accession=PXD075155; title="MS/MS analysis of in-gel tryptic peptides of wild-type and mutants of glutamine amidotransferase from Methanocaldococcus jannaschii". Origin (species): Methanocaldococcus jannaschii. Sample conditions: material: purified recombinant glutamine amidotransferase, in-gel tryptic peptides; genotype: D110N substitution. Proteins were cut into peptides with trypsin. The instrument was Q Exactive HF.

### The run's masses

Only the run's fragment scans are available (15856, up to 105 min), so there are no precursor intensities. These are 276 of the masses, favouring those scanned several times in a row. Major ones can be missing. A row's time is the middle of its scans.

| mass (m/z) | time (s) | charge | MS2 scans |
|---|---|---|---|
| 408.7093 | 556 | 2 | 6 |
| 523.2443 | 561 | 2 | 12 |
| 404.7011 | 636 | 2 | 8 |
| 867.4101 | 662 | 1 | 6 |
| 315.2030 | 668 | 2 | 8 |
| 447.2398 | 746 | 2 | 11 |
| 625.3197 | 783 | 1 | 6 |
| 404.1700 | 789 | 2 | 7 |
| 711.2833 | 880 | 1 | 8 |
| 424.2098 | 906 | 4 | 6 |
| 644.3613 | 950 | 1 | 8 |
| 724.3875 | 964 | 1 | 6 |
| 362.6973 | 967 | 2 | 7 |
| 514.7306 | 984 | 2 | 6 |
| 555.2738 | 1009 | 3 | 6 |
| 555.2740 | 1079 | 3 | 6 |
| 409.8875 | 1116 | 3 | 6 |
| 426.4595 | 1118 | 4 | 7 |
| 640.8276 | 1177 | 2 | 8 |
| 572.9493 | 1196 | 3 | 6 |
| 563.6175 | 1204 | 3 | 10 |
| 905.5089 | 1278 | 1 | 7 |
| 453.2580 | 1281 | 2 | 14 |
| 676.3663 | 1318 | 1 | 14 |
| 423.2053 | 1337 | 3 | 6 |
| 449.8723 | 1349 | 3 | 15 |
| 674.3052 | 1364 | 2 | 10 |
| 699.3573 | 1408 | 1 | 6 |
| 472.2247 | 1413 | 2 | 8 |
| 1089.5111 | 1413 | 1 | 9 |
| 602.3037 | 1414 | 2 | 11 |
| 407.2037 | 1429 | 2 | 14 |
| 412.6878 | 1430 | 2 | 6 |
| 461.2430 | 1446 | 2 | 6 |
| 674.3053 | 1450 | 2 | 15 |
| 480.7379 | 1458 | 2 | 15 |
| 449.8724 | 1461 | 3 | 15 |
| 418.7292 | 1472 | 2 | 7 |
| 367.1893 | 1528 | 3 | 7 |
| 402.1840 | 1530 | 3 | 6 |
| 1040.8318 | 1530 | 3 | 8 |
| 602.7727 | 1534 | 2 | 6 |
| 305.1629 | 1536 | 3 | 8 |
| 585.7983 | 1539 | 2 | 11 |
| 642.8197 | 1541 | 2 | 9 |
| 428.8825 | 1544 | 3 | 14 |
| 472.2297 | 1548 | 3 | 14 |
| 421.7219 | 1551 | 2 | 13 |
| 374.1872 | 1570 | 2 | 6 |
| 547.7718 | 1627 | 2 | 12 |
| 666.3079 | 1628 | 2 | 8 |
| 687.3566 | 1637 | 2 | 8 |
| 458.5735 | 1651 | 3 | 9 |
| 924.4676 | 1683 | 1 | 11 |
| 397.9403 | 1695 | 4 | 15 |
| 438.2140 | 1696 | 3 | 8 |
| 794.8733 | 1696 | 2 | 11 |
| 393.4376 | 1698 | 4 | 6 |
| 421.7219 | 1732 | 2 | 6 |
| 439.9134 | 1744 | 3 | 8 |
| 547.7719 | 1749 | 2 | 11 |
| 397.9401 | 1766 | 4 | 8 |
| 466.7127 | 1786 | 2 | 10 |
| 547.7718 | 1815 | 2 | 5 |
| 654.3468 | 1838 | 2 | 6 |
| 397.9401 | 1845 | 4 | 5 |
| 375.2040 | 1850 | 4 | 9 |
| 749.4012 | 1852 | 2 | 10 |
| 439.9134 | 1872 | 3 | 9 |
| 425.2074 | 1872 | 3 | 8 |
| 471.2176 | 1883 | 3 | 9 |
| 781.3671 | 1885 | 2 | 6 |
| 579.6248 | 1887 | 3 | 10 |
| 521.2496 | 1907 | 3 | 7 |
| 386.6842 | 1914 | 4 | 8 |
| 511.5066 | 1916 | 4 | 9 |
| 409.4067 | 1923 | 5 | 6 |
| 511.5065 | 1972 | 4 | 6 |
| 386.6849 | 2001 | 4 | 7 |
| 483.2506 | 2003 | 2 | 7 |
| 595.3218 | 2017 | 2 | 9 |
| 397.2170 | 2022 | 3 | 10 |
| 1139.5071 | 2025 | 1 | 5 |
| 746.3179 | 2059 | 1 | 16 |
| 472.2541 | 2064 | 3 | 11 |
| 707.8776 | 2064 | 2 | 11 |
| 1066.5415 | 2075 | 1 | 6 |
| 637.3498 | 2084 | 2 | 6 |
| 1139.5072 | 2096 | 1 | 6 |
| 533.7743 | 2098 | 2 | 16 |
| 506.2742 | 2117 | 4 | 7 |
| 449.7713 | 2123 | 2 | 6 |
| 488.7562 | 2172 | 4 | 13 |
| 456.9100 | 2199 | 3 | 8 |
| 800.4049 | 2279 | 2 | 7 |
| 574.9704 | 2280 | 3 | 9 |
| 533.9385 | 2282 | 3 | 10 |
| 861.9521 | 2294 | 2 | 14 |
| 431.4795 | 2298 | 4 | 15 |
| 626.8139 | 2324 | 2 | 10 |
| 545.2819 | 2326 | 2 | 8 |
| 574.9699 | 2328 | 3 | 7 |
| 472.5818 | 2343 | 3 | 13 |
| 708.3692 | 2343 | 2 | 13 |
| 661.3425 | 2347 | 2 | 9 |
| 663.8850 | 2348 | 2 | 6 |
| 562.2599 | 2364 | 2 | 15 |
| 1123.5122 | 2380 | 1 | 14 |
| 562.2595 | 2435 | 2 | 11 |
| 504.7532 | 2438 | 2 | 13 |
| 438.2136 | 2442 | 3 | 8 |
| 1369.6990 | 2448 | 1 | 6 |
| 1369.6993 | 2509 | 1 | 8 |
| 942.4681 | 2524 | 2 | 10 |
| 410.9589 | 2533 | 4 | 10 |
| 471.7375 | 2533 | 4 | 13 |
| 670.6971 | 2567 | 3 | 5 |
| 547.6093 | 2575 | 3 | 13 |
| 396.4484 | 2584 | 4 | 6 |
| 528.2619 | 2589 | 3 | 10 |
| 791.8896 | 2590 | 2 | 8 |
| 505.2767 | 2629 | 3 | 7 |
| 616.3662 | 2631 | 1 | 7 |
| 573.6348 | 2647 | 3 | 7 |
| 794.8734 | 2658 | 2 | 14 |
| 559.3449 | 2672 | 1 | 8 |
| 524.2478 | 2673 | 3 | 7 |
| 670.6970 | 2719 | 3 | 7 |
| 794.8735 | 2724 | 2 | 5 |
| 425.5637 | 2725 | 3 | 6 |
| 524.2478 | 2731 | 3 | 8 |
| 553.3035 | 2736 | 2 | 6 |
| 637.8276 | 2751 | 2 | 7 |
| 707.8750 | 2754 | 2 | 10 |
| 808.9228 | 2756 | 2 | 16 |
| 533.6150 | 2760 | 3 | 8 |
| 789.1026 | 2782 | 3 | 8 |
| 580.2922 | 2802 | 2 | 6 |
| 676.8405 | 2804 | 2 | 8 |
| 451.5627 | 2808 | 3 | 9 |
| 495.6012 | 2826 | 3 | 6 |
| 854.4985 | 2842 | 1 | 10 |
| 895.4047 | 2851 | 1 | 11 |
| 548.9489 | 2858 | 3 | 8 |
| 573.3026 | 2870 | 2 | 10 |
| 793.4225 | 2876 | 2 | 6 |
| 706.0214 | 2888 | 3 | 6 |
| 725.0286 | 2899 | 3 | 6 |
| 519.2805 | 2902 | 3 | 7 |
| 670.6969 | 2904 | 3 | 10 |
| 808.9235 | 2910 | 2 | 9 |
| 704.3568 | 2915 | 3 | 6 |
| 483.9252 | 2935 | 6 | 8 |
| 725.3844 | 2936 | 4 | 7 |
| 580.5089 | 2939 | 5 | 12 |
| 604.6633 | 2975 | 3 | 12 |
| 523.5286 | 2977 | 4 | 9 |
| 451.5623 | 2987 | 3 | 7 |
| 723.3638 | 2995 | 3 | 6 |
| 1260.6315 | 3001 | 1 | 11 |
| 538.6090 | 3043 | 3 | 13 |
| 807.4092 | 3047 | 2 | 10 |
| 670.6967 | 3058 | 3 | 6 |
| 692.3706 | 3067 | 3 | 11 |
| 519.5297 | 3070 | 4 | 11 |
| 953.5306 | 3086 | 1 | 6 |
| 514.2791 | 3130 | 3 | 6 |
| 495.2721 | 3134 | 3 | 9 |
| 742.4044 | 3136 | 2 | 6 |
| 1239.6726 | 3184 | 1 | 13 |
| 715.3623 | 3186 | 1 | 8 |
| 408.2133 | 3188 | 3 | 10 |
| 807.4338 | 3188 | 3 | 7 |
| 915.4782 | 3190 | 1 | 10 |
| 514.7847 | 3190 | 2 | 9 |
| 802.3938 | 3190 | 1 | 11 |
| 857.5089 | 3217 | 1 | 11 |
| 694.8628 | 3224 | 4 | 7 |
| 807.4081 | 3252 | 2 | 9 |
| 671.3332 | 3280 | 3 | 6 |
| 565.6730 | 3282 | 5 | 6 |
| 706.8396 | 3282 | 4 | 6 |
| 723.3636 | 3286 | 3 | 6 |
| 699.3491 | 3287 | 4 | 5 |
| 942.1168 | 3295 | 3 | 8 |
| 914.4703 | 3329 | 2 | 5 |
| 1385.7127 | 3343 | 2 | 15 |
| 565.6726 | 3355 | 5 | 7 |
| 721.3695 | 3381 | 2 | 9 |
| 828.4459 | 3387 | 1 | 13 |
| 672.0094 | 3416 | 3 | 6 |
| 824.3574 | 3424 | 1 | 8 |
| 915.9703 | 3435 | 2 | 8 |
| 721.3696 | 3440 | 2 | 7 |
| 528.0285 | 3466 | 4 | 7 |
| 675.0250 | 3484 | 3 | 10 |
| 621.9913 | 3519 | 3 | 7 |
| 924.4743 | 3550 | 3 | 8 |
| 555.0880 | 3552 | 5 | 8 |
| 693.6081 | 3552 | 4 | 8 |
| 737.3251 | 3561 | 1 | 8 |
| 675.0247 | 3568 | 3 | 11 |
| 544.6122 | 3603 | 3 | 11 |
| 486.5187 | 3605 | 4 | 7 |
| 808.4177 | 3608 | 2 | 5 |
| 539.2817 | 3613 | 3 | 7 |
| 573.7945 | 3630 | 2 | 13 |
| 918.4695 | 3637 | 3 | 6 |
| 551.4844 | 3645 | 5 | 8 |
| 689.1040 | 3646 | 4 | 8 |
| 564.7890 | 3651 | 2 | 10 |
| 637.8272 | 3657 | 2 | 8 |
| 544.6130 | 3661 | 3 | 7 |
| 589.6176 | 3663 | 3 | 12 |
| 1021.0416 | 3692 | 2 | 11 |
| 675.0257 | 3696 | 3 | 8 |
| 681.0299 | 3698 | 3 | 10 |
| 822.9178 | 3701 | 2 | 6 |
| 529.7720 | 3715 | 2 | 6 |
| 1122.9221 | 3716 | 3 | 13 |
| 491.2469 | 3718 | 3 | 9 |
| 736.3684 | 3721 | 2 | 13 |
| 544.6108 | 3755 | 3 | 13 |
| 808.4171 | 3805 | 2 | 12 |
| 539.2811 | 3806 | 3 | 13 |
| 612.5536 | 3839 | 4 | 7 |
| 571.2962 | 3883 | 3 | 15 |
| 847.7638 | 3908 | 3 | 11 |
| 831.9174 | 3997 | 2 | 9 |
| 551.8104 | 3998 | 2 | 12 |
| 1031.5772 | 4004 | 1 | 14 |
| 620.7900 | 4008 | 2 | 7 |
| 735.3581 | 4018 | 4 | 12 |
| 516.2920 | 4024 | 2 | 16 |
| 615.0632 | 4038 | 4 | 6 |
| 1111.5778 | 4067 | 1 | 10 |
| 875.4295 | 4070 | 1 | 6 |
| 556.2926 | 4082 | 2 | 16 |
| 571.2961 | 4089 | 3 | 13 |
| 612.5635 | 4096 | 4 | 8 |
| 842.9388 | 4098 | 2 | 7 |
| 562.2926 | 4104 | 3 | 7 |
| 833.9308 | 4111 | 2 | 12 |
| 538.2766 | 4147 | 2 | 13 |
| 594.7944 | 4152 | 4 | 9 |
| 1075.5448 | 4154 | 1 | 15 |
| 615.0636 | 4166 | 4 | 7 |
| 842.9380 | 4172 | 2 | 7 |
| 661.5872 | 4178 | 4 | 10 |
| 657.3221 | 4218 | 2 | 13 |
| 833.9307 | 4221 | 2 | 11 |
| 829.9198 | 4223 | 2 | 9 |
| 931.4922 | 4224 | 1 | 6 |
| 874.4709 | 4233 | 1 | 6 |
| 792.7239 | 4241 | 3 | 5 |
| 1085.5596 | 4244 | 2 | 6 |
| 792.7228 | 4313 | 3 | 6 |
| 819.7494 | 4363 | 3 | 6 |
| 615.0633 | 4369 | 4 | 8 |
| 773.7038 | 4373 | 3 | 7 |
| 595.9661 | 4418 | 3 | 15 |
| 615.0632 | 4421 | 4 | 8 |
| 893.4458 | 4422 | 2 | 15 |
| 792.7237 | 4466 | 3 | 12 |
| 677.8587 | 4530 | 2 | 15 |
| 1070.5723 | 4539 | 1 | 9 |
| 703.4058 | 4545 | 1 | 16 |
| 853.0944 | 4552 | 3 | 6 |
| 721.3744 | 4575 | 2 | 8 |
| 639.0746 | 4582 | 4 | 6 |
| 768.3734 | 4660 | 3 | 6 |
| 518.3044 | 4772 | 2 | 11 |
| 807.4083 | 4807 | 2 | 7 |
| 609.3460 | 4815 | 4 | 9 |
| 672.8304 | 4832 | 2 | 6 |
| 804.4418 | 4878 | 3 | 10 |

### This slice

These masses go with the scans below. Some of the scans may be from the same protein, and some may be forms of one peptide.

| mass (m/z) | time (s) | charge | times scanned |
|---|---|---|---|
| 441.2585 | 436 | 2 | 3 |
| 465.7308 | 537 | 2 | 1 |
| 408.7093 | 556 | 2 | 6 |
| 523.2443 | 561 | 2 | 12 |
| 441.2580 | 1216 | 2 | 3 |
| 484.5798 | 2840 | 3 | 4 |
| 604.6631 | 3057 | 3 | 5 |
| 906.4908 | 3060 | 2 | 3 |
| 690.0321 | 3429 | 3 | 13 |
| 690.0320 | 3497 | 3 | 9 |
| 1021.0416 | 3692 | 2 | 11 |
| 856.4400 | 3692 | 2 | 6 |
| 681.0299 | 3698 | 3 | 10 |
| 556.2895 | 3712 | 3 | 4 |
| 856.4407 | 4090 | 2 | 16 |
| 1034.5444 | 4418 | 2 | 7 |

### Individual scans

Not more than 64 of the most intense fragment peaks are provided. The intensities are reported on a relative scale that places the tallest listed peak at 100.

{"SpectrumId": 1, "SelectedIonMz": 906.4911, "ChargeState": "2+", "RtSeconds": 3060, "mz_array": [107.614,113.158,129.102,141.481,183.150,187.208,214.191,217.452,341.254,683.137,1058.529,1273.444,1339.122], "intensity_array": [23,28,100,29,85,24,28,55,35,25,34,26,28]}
Annotation: 1058.529 y9 | 341.254 b3 +KIV | 129.102 y1-H2O | 214.191 a2
Putative peptide: KIVPNTTPLEEIESNK
Estimated confidence: toss-up
Source protein: GMP synthase [glutamine-hydrolyzing] subunit A (guaAA, Q58970), if the peptide is right

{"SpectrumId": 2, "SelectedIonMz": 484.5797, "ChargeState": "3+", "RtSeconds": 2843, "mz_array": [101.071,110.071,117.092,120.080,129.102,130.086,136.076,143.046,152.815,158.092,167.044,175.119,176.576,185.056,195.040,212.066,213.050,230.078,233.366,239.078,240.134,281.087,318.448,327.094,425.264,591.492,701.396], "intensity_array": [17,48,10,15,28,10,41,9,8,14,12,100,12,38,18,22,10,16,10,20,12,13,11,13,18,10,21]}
Annotation: 175.119 y1 +R | 425.264 y3 +IH | 230.078 b2 +DN | 158.092 y1-NH3 | 701.396 y5-NH3 | 212.066 b2-H2O | 213.050 b2-NH3 | 327.094 b4-NH3 | 101.071 immonium Q | 110.071 immonium H | 136.076 immonium Y
Putative peptide: DNGGQYVHRIHR
Estimated confidence: toss-up
Source protein: GMP synthase [glutamine-hydrolyzing] subunit A (guaAA, Q58970), if the peptide is right

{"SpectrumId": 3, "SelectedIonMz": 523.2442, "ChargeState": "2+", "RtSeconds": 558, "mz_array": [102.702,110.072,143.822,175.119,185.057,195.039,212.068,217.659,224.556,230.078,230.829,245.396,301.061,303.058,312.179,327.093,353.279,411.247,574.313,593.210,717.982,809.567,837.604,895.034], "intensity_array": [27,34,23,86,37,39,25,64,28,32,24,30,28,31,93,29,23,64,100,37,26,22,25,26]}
Annotation: 175.119 y1 +R | 312.179 y2 +H | 411.247 y3 +V | 574.313 y4 +Y | 230.078 b2 +DN | 212.068 b2-H2O | 327.093 b4-NH3 | 110.072 immonium H
Putative peptide: DNGGQYVHR
Estimated confidence: near certain
Source protein: GMP synthase [glutamine-hydrolyzing] subunit A (guaAA, Q58970)

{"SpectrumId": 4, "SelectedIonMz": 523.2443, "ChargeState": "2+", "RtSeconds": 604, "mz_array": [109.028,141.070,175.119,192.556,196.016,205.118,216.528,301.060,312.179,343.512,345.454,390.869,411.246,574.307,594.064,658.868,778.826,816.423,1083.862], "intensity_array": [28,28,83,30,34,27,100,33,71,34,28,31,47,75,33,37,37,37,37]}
Same precursor as scan 3. Recurring here: scan 3's y1, y2, y3 and y4.
Annotation: 175.119 y1 +R | 312.179 y2 +H | 411.246 y3 +V | 574.307 y4 +Y | 816.423 y7 +GGQ
Putative peptide: DNGGQYVHR
Estimated confidence: near certain
Source protein: GMP synthase [glutamine-hydrolyzing] subunit A (guaAA, Q58970)

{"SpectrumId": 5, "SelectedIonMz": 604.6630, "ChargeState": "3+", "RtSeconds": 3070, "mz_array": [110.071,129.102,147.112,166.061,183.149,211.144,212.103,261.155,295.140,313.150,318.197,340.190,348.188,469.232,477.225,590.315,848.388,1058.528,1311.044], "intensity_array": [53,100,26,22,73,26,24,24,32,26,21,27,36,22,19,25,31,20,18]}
Annotation: 147.112 y1 +K | 261.155 y2 +N | 348.188 y3 +S | 477.225 y4 +E | 590.315 y5 +I | 848.388 y7 +EE | 1058.528 y9 +PL | 129.102 y1-H2O | 211.144 b4-NH3^2 | 318.197 b6-H2O^2 | 295.140 PNT-H2O internal | 313.150 PNT internal
Putative peptide: KIVPNTTPLEEIESNK
Estimated confidence: very likely
Source protein: GMP synthase [glutamine-hydrolyzing] subunit A (guaAA, Q58970)

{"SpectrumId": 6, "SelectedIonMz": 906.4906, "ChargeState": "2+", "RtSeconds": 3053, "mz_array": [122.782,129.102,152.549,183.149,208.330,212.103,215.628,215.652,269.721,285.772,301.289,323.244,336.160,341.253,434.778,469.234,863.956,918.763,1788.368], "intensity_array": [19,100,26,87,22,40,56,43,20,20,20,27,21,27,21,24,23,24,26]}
Annotation: 341.253 b3 +KIV | 129.102 y1-H2O | 323.244 b3-H2O
Putative peptide: KIVPNTTPLEEIESNK
Estimated confidence: toss-up
Source protein: GMP synthase [glutamine-hydrolyzing] subunit A (guaAA, Q58970), if the peptide is right

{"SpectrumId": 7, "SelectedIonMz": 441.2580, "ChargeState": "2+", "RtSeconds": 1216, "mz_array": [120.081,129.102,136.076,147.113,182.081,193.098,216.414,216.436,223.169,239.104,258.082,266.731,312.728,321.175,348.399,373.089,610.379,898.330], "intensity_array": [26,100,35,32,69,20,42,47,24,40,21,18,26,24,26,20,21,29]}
Annotation: 147.113 y1 +K | 321.175 y3 +SS | 129.102 y1-H2O | 136.076 immonium Y
Putative peptide: KYIGVSSK
Estimated confidence: long shot
Source protein: GMP synthase [glutamine-hydrolyzing] subunit A (guaAA, Q58970), if the peptide is right

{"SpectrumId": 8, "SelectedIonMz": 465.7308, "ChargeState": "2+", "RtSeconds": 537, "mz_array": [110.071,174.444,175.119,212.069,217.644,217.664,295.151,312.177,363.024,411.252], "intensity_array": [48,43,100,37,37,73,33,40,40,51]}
Against scan 3, the neutral mass is about 115.03 Da lighter. Shared peaks include that scan's y1, y2 and y3.
Annotation: 175.119 y1 +R | 312.177 y2 +H | 411.252 y3 +V | 295.151 y2-NH3 | 212.069 b3-NH3 | 110.071 immonium H
Putative peptide: NGGQYVHR
Estimated confidence: likely
Source protein: GMP synthase [glutamine-hydrolyzing] subunit A (guaAA, Q58970), if the peptide is right

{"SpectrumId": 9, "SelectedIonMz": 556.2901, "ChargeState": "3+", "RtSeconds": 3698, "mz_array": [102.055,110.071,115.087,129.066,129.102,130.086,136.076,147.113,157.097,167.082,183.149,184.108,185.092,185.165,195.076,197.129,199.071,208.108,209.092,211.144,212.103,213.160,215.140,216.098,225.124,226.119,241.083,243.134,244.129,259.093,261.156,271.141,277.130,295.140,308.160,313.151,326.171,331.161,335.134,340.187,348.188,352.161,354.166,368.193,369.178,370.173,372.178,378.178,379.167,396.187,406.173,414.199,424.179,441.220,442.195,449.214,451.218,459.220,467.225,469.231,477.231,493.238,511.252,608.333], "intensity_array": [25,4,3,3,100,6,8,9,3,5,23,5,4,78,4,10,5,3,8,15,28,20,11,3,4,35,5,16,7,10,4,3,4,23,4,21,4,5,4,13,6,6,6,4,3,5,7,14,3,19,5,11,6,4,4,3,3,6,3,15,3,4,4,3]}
Annotation: none
Putative peptide: none found

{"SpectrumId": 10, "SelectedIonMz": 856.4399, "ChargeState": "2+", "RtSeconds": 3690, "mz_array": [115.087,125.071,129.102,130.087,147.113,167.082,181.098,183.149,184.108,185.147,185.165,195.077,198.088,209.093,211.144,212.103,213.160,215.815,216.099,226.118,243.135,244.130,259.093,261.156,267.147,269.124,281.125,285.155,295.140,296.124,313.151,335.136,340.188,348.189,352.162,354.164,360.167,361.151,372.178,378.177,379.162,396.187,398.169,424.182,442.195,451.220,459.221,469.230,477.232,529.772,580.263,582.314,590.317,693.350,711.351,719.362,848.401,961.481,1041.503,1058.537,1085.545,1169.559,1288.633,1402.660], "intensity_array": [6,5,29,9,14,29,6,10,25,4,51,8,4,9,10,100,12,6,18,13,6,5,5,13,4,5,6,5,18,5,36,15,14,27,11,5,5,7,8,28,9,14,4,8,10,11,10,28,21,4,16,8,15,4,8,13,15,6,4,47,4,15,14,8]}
Against scan 5, the neutral mass is about 100.10 Da lighter. The peaks in common include scan 5's y1, y2, y3, y4, y5, y7 and y9.
Annotation: 147.113 y1 +K | 261.156 y2 +N | 348.189 y3 +S | 477.232 y4 +E | 590.317 y5 +I | 719.362 y6 +E | 848.401 y7 +E | 961.481 y8 +L | 1058.537 y9 +P | 529.772 y9^2 | 1288.633 y11 +TT[Formyl] | 1402.660 y12 +N | 213.160 b2 +IV | 129.102 y1-H2O | 130.087 y1-NH3 | 244.130 y2-NH3 | 459.221 y4-H2O | 1041.503 y9-NH3 | 1169.559 y10-H2O | 185.165 a2 | 295.140 PNT-H2O internal | 313.151 PNT internal | 340.188 T[Formyl]PL internal | 354.164 LEE-H2O internal | 372.178 LEE internal | 442.195 PNTT[Formyl] internal | 469.230 T[Formyl]PLE internal | 582.314 PLEEI internal
Putative peptide: IVPNTT[Formyl]PLEEIESNK
Estimated confidence: toss-up
Could also be: IVPNT[Formyl]TPLEEIESNK, long shot
Localization is not certain.
Source protein: GMP synthase [glutamine-hydrolyzing] subunit A (guaAA, Q58970)

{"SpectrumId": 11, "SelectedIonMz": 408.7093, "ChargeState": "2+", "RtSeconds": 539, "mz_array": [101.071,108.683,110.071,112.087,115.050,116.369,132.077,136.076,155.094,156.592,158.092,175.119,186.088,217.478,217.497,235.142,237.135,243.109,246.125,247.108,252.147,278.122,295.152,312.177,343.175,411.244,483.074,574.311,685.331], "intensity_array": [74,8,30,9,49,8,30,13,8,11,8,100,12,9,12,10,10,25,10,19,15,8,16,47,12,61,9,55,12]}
Relative to scan 3, this peptide measures about 229.07 Da lighter. Shared peaks include scan 3's y1, y2, y3 and y4.
Annotation: 175.119 y1 +R | 312.177 y2 +H | 411.244 y3 +V | 574.311 y4 +Y | 115.050 b2 +GG | 243.109 b3 +Q | 158.092 y1-NH3 | 295.152 y2-NH3 | 343.175 y5-NH3^2 | 186.088 GQ internal | 237.135 VH internal | 101.071 immonium Q | 110.071 immonium H | 112.087 immonium R-NH3 | 136.076 immonium Y
Putative peptide: GGQYVHR
Estimated confidence: near certain
Source protein: GMP synthase [glutamine-hydrolyzing] subunit A (guaAA, Q58970)

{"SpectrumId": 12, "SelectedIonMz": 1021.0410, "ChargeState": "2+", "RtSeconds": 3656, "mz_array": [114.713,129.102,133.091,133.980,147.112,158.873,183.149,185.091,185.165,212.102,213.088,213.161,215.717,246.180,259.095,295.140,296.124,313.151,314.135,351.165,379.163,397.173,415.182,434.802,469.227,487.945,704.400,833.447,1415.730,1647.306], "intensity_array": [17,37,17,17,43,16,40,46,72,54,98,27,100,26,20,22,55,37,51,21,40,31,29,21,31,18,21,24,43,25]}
Annotation: 147.112 y1 +K | 246.180 y2 +V | 704.400 y6 | 833.447 y7 +E | 213.161 b2 +IV | 129.102 y1-H2O | 185.165 a2
Putative peptide: IVPN[Deamidated]TTPLEEIESNKEVK
Estimated confidence: likely
Could also be: IVPNTTPLEEIESNKEVK as its M+1 isotope, long shot; IVPNTTPLEEIESN[Deamidated]KEVK, long shot
Deamidation and a 13C precursor both add about 1 Da.
Source protein: GMP synthase [glutamine-hydrolyzing] subunit A (guaAA, Q58970), if the peptide is right

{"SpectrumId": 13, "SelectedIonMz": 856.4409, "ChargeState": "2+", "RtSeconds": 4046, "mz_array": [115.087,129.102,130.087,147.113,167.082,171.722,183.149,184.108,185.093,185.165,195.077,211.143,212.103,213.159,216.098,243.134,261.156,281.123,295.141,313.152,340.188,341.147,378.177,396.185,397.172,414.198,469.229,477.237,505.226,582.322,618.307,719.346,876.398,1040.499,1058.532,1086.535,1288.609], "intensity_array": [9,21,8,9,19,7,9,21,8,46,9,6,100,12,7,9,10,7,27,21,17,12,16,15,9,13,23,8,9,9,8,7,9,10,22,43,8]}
Annotation: 147.113 y1 +K | 261.156 y2 +N | 505.226 y4 +ES[Formyl] | 618.307 y5 +I | 876.398 y7 +EE | 1086.535 y9 +PL | 1288.609 y11 +TT | 213.159 b2 +IV | 129.102 y1-H2O | 130.087 y1-NH3 | 185.165 a2 | 295.141 PNT-H2O internal | 313.152 PNT internal | 340.188 PLE internal | 414.198 PNTT internal | 469.229 PLEE internal
Putative peptide: IVPNTTPLEEIES[Formyl]NK
Estimated confidence: very likely
Source protein: GMP synthase [glutamine-hydrolyzing] subunit A (guaAA, Q58970)

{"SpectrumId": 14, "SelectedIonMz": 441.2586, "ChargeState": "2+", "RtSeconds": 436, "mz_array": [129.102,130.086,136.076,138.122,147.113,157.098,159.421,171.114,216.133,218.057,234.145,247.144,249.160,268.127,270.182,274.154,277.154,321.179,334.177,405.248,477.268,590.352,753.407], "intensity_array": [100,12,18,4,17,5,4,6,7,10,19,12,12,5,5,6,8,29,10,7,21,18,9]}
Annotation: 147.113 y1 +K | 234.145 y2 +S | 321.179 y3 +S | 477.268 y5 +GV | 590.352 y6 +I | 753.407 y7 +Y | 405.248 b3 +KYI | 129.102 y1-H2O | 130.086 y1-NH3 | 216.133 y2-H2O | 274.154 b2-H2O | 157.098 GV internal | 171.114 IG internal | 249.160 YI-CO internal | 270.182 IGV internal | 277.154 YI internal | 334.177 YIG internal | 136.076 immonium Y
Putative peptide: KYIGVSSK
Estimated confidence: near certain
Source protein: GMP synthase [glutamine-hydrolyzing] subunit A (guaAA, Q58970)

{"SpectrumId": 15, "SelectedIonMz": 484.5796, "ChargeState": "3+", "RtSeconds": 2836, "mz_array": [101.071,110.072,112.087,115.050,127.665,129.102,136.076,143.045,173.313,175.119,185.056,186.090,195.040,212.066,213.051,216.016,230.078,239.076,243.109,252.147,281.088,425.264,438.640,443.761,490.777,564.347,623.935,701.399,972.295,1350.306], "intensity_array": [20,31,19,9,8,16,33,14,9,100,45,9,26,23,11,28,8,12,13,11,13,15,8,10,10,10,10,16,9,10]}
Annotation: 175.119 y1 +R | 425.264 y3 +IH | 490.777 y7^2 | 230.078 b2 +DN | 564.347 y4-NH3 | 701.399 y5-NH3 | 212.066 b2-H2O | 213.051 b2-NH3 | 115.050 GG internal | 243.109 GGQ internal | 101.071 immonium Q | 110.072 immonium H | 112.087 immonium R-NH3 | 136.076 immonium Y
Putative peptide: DNGGQYVHRIHR
Estimated confidence: likely
Source protein: GMP synthase [glutamine-hydrolyzing] subunit A (guaAA, Q58970), if the peptide is right

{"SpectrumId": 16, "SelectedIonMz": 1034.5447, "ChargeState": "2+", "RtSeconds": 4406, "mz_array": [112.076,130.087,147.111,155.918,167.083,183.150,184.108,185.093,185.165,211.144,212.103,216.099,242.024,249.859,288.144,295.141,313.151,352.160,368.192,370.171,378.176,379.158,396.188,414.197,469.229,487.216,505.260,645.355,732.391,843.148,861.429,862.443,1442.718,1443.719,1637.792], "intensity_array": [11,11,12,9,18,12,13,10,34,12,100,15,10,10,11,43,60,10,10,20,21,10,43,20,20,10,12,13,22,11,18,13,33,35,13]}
Annotation: 147.111 y1 +K | 645.355 y5 | 732.391 y6 +S | 861.429 y7 +E | 1442.718 y12 | 130.087 y1-NH3 | 185.165 a2 | 1443.719 y12 13C
Putative peptide: IVPNTTPLEEIESNK[Formyl]EVK
Estimated confidence: long shot
Source protein: GMP synthase [glutamine-hydrolyzing] subunit A (guaAA, Q58970), if the peptide is right

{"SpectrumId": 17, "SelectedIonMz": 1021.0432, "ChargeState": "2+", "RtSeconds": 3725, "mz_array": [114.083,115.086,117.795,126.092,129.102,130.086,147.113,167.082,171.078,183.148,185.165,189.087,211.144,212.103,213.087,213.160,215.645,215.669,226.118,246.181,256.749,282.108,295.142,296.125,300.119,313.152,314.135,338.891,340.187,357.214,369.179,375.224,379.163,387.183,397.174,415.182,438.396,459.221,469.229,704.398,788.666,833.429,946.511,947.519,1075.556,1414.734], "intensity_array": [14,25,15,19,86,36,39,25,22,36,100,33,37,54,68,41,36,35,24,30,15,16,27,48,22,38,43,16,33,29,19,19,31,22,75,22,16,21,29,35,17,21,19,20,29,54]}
Annotation: 147.113 y1 +K | 246.181 y2 +V | 375.224 y3 +E | 704.398 y6 +SNK | 833.429 y7 +E | 946.511 y8 +I | 1075.556 y9 +E | 1414.734 y12 +PLE | 213.160 b2 +IV | 129.102 y1-H2O | 130.086 y1-NH3 | 357.214 y3-H2O | 947.519 b9-H2O | 185.165 a2 | 295.142 PNT-H2O internal | 313.152 PNT internal | 340.187 PLE internal | 459.221 ESNK internal | 469.229 PLEE internal
Putative peptide: IVPNTTPLEEIESNKEVK as its M+1 isotope
Estimated confidence: likely
Could also be: IVPN[Deamidated]TTPLEEIESNKEVK, long shot
Deamidation and a 13C precursor both add about 1 Da.
Source protein: GMP synthase [glutamine-hydrolyzing] subunit A (guaAA, Q58970)

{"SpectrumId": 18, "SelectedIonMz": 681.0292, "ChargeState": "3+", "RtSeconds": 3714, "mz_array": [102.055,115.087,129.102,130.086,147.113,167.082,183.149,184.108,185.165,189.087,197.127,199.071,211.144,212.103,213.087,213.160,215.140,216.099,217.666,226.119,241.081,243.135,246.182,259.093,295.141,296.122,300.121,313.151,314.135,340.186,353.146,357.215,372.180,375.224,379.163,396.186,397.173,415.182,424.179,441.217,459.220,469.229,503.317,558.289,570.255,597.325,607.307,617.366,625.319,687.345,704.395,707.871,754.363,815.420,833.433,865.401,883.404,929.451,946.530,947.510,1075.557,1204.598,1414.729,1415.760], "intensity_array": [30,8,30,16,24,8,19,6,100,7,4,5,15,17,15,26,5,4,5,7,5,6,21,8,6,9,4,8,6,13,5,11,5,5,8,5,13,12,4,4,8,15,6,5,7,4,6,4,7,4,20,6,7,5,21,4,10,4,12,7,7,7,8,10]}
Annotation: 147.113 y1 +K | 246.182 y2 +V | 375.224 y3 +E | 503.317 y4 +K | 617.366 y5 +N | 704.395 y6 +S | 833.433 y7 +E | 946.530 y8 +I | 1075.557 y9 +E | 1204.598 y10 +E | 1414.729 y12 +PL | 707.871 y12^2 | 213.160 b2 +IV | 129.102 y1-H2O | 130.086 y1-NH3 | 357.215 y3-H2O | 815.420 y7-H2O | 185.165 a2 | 183.149 PL-CO internal | 197.127 VP internal | 211.144 PL internal | 213.087 PN[Deamidated] internal | 215.140 LE-CO internal | 241.081 EE-H2O internal | 243.135 LE internal | 259.093 EE internal | 296.122 PN[Deamidated]T-H2O internal | 314.135 PN[Deamidated]T internal | 340.186 PLE internal | 415.182 PN[Deamidated]TT internal | 459.220 ESNK internal | 469.229 PLEE internal | 625.319 PN[Deamidated]TTPL internal | 102.055 immonium E
Putative peptide: IVPN[Deamidated]TTPLEEIESNKEVK
Estimated confidence: very likely
Source protein: GMP synthase [glutamine-hydrolyzing] subunit A (guaAA, Q58970)

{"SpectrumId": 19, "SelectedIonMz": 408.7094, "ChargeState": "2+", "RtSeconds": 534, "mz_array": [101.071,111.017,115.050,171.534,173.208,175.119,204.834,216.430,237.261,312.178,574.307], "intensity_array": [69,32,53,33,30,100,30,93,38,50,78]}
Same precursor as scan 11 and at about the same time. The peaks in common include scan 11's b2, y1, y2 and y4.
Annotation: 175.119 y1 +R | 312.178 y2 +H | 574.307 y4 +YV | 115.050 b2 +GG | 101.071 immonium Q
Putative peptide: GGQYVHR
Estimated confidence: near certain
Source protein: GMP synthase [glutamine-hydrolyzing] subunit A (guaAA, Q58970)

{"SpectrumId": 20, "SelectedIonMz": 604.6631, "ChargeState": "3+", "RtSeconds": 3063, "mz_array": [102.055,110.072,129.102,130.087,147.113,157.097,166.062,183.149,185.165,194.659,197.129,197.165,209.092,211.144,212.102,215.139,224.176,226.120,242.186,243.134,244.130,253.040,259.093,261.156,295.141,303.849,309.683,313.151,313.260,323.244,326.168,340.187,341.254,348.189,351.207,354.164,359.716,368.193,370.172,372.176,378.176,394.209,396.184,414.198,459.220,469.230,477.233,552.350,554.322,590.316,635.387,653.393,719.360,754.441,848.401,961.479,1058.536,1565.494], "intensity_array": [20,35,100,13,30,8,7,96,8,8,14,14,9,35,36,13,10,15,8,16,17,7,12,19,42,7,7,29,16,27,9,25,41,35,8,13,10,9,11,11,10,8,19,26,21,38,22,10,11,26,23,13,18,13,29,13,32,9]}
The same precursor as scan 5 and at about the same time. Shared peaks include scan 5's y1, y2, y3, y4, y5, y7 and y9.
Annotation: 147.113 y1 +K | 261.156 y2 +N | 348.189 y3 +S | 477.233 y4 +E | 590.316 y5 +I | 719.360 y6 +E | 848.401 y7 +E | 961.479 y8 +L | 1058.536 y9 +P | 242.186 b2 +KI | 341.254 b3 +V | 552.350 b5 +PN | 653.393 b6 +T | 754.441 b7 +T | 129.102 y1-H2O | 130.087 y1-NH3 | 244.130 y2-NH3 | 459.220 y4-H2O | 224.176 b2-H2O | 323.244 b3-H2O | 211.144 b4-NH3^2 | 635.387 b6-H2O | 313.260 a3 | 295.141 PNT-H2O internal | 313.151 PNT internal | 340.187 PLE internal | 354.164 LEE-H2O internal | 372.176 LEE internal | 414.198 PNTT internal | 469.230 PLEE internal | 102.055 immonium E
Putative peptide: KIVPNTTPLEEIESNK
Estimated confidence: near certain
Source protein: GMP synthase [glutamine-hydrolyzing] subunit A (guaAA, Q58970)

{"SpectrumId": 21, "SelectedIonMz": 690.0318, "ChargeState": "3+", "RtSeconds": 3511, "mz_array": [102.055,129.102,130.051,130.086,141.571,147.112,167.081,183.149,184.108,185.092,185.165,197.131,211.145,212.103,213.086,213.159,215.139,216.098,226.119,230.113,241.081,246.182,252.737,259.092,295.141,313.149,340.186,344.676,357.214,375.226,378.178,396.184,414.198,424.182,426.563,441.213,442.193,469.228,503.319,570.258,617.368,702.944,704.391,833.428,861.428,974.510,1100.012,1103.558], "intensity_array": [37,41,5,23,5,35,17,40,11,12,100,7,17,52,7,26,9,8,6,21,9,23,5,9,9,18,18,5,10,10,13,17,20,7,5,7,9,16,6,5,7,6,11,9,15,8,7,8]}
Compared with scan 13, this peptide measures about 356.21 Da heavier. Shared peaks include that scan's b2 and y1. Shifted by that mass: that scan's y2 to 617.368 (y5 here), y4 to 861.428 (y7 here), y5 to 974.510 (y8 here).
Annotation: 147.112 y1 +K | 246.182 y2 +V | 375.226 y3 +E | 503.319 y4 +K | 617.368 y5 +N | 861.428 y7 +ES[Formyl] | 974.510 y8 +I | 1103.558 y9 +E | 213.159 b2 +IV | 129.102 y1-H2O | 130.086 y1-NH3 | 357.214 y3-H2O | 185.165 a2 | 295.141 PNT-H2O internal | 313.149 PNT internal | 340.186 PLE internal | 414.198 PNTT internal | 469.228 PLEE internal | 102.055 immonium E
Putative peptide: IVPNTTPLEEIES[Formyl]NKEVK
Estimated confidence: toss-up
Source protein: GMP synthase [glutamine-hydrolyzing] subunit A (guaAA, Q58970), if the peptide is right

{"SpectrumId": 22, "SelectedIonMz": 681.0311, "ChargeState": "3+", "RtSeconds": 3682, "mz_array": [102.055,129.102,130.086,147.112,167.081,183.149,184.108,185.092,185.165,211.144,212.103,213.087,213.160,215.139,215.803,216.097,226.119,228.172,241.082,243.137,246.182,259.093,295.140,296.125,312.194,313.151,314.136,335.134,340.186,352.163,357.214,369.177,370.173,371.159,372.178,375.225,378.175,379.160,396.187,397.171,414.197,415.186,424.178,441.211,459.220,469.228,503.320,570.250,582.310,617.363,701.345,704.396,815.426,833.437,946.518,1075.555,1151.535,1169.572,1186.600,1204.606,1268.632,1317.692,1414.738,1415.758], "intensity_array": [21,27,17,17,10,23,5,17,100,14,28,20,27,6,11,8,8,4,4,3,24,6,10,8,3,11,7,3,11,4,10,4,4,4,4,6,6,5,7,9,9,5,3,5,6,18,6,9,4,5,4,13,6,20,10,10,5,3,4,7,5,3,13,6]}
Annotation: 147.112 y1 +K | 246.182 y2 +V | 375.225 y3 +E | 503.320 y4 +K | 617.363 y5 +N | 704.396 y6 +S | 833.437 y7 +E | 946.518 y8 +I | 1075.555 y9 +E | 1204.606 y10 +E | 1317.692 y11 +L | 1414.738 y12 +P | 213.160 b2 +IV | 129.102 y1-H2O | 130.086 y1-NH3 | 228.172 y2-H2O | 357.214 y3-H2O | 815.426 y7-H2O | 1186.600 y10-H2O | 185.165 a2 | 183.149 PL-CO internal | 184.108 PN-CO internal | 211.144 PL internal | 212.103 PN internal | 216.097 NT internal | 241.082 EE-H2O internal | 259.093 EE internal | 295.140 PNT-H2O internal | 312.194 TPL internal | 313.151 PNT internal | 340.186 PLE internal | 372.178 LEE internal | 414.197 PNTT internal | 459.220 ESNK internal | 469.228 PLEE internal | 582.310 PLEEI internal | 102.055 immonium E
Putative peptide: IVPNTTPLEEIESNKEVK as its M+1 isotope
Estimated confidence: toss-up
Could also be: IVPN[Deamidated]TTPLEEIESNKEVK, long shot
Deamidation and a 13C precursor both add about 1 Da.
Source protein: GMP synthase [glutamine-hydrolyzing] subunit A (guaAA, Q58970)

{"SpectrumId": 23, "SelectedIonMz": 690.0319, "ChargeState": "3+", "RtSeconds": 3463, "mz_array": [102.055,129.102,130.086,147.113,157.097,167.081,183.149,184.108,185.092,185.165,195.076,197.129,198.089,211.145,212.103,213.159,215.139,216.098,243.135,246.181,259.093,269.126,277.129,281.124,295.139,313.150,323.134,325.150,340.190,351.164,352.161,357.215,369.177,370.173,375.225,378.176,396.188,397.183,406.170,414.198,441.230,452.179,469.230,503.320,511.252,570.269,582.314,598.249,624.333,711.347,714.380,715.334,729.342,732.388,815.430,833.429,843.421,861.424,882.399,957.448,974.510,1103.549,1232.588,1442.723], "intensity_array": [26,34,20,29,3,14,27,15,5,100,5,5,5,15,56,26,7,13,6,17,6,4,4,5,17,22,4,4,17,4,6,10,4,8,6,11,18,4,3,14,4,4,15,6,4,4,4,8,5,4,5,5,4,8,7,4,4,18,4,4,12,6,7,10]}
Compared with scan 13, the neutral mass is about 356.21 Da heavier. Recurring here: that scan's b2 and y1. Shifted by that mass: scan 13's y4 to 861.424 (y7 here), y5 to 974.510 (y8 here), y7 to 1232.588 (y10 here), y9 to 1442.723 (y12 here).
Annotation: 147.113 y1 +K | 246.181 y2 +V | 375.225 y3 +E | 503.320 y4 +K | 732.388 y6 +S[Formyl]N | 861.424 y7 +E | 974.510 y8 +I | 1103.549 y9 +E | 1232.588 y10 +E | 1442.723 y12 +PL | 213.159 b2 +IV | 129.102 y1-H2O | 130.086 y1-NH3 | 357.215 y3-H2O | 714.380 y6-H2O | 843.421 y7-H2O | 185.165 a2 | 295.139 PNT-H2O internal | 313.150 PNT internal | 414.198 PNTT internal | 441.230 TPLE internal | 469.230 PLEE internal | 511.252 PNTTP internal | 582.314 PLEEI internal | 624.333 PNTTPL internal | 102.055 immonium E
Putative peptide: IVPNTTPLEEIES[Formyl]NKEVK
Estimated confidence: likely
Could also be: IVPNTTPLEEIESNK[Formyl]EVK, long shot
Localization is not certain.
Source protein: GMP synthase [glutamine-hydrolyzing] subunit A (guaAA, Q58970)

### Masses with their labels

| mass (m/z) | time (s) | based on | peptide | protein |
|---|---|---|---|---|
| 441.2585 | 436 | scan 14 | KYIGVSSK | guaAA |
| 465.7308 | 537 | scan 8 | NGGQYVHR (uncertain) | guaAA, if the peptide is right |
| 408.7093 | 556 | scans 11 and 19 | GGQYVHR | guaAA |
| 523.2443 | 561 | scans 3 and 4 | DNGGQYVHR | guaAA |
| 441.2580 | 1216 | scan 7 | KYIGVSSK (only a guess) | guaAA, if the peptide is right |
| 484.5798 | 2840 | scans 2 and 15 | DNGGQYVHRIHR (uncertain) | guaAA, if the peptide is right |
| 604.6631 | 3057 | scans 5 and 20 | KIVPNTTPLEEIESNK | guaAA |
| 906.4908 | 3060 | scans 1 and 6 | KIVPNTTPLEEIESNK (uncertain) | guaAA, if the peptide is right |
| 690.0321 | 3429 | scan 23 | IVPNTTPLEEIES[Formyl]NKEVK (site uncertain) | guaAA |
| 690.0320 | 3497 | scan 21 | IVPNTTPLEEIES[Formyl]NKEVK (uncertain) | guaAA, if the peptide is right |
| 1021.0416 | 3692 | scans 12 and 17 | IVPNTTPLEEIESNKEVK as its M+1 isotope (uncertain) | guaAA |
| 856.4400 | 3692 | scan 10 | IVPNTT[Formyl]PLEEIESNK (site uncertain) | guaAA |
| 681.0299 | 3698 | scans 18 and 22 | IVPN[Deamidated]TTPLEEIESNKEVK | guaAA |
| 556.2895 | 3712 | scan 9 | unlabelled | - |
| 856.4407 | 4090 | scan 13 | IVPNTTPLEEIES[Formyl]NK | guaAA |
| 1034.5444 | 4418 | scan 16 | IVPNTTPLEEIESNK[Formyl]EVK (only a guess) | guaAA, if the peptide is right |

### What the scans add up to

- Scans 3, 4, 5, 10, 11, 13, 14, 17, 18, 19, 20, 22 and 23: 6 peptides of GMP synthase [glutamine-hydrolyzing] subunit A (guaAA, Q58970). These scans cover residues 6-14 and 20-45 of its 188 residues. Scans 1, 2, 6, 7, 8, 12, 15, 16 and 21 may belong here too.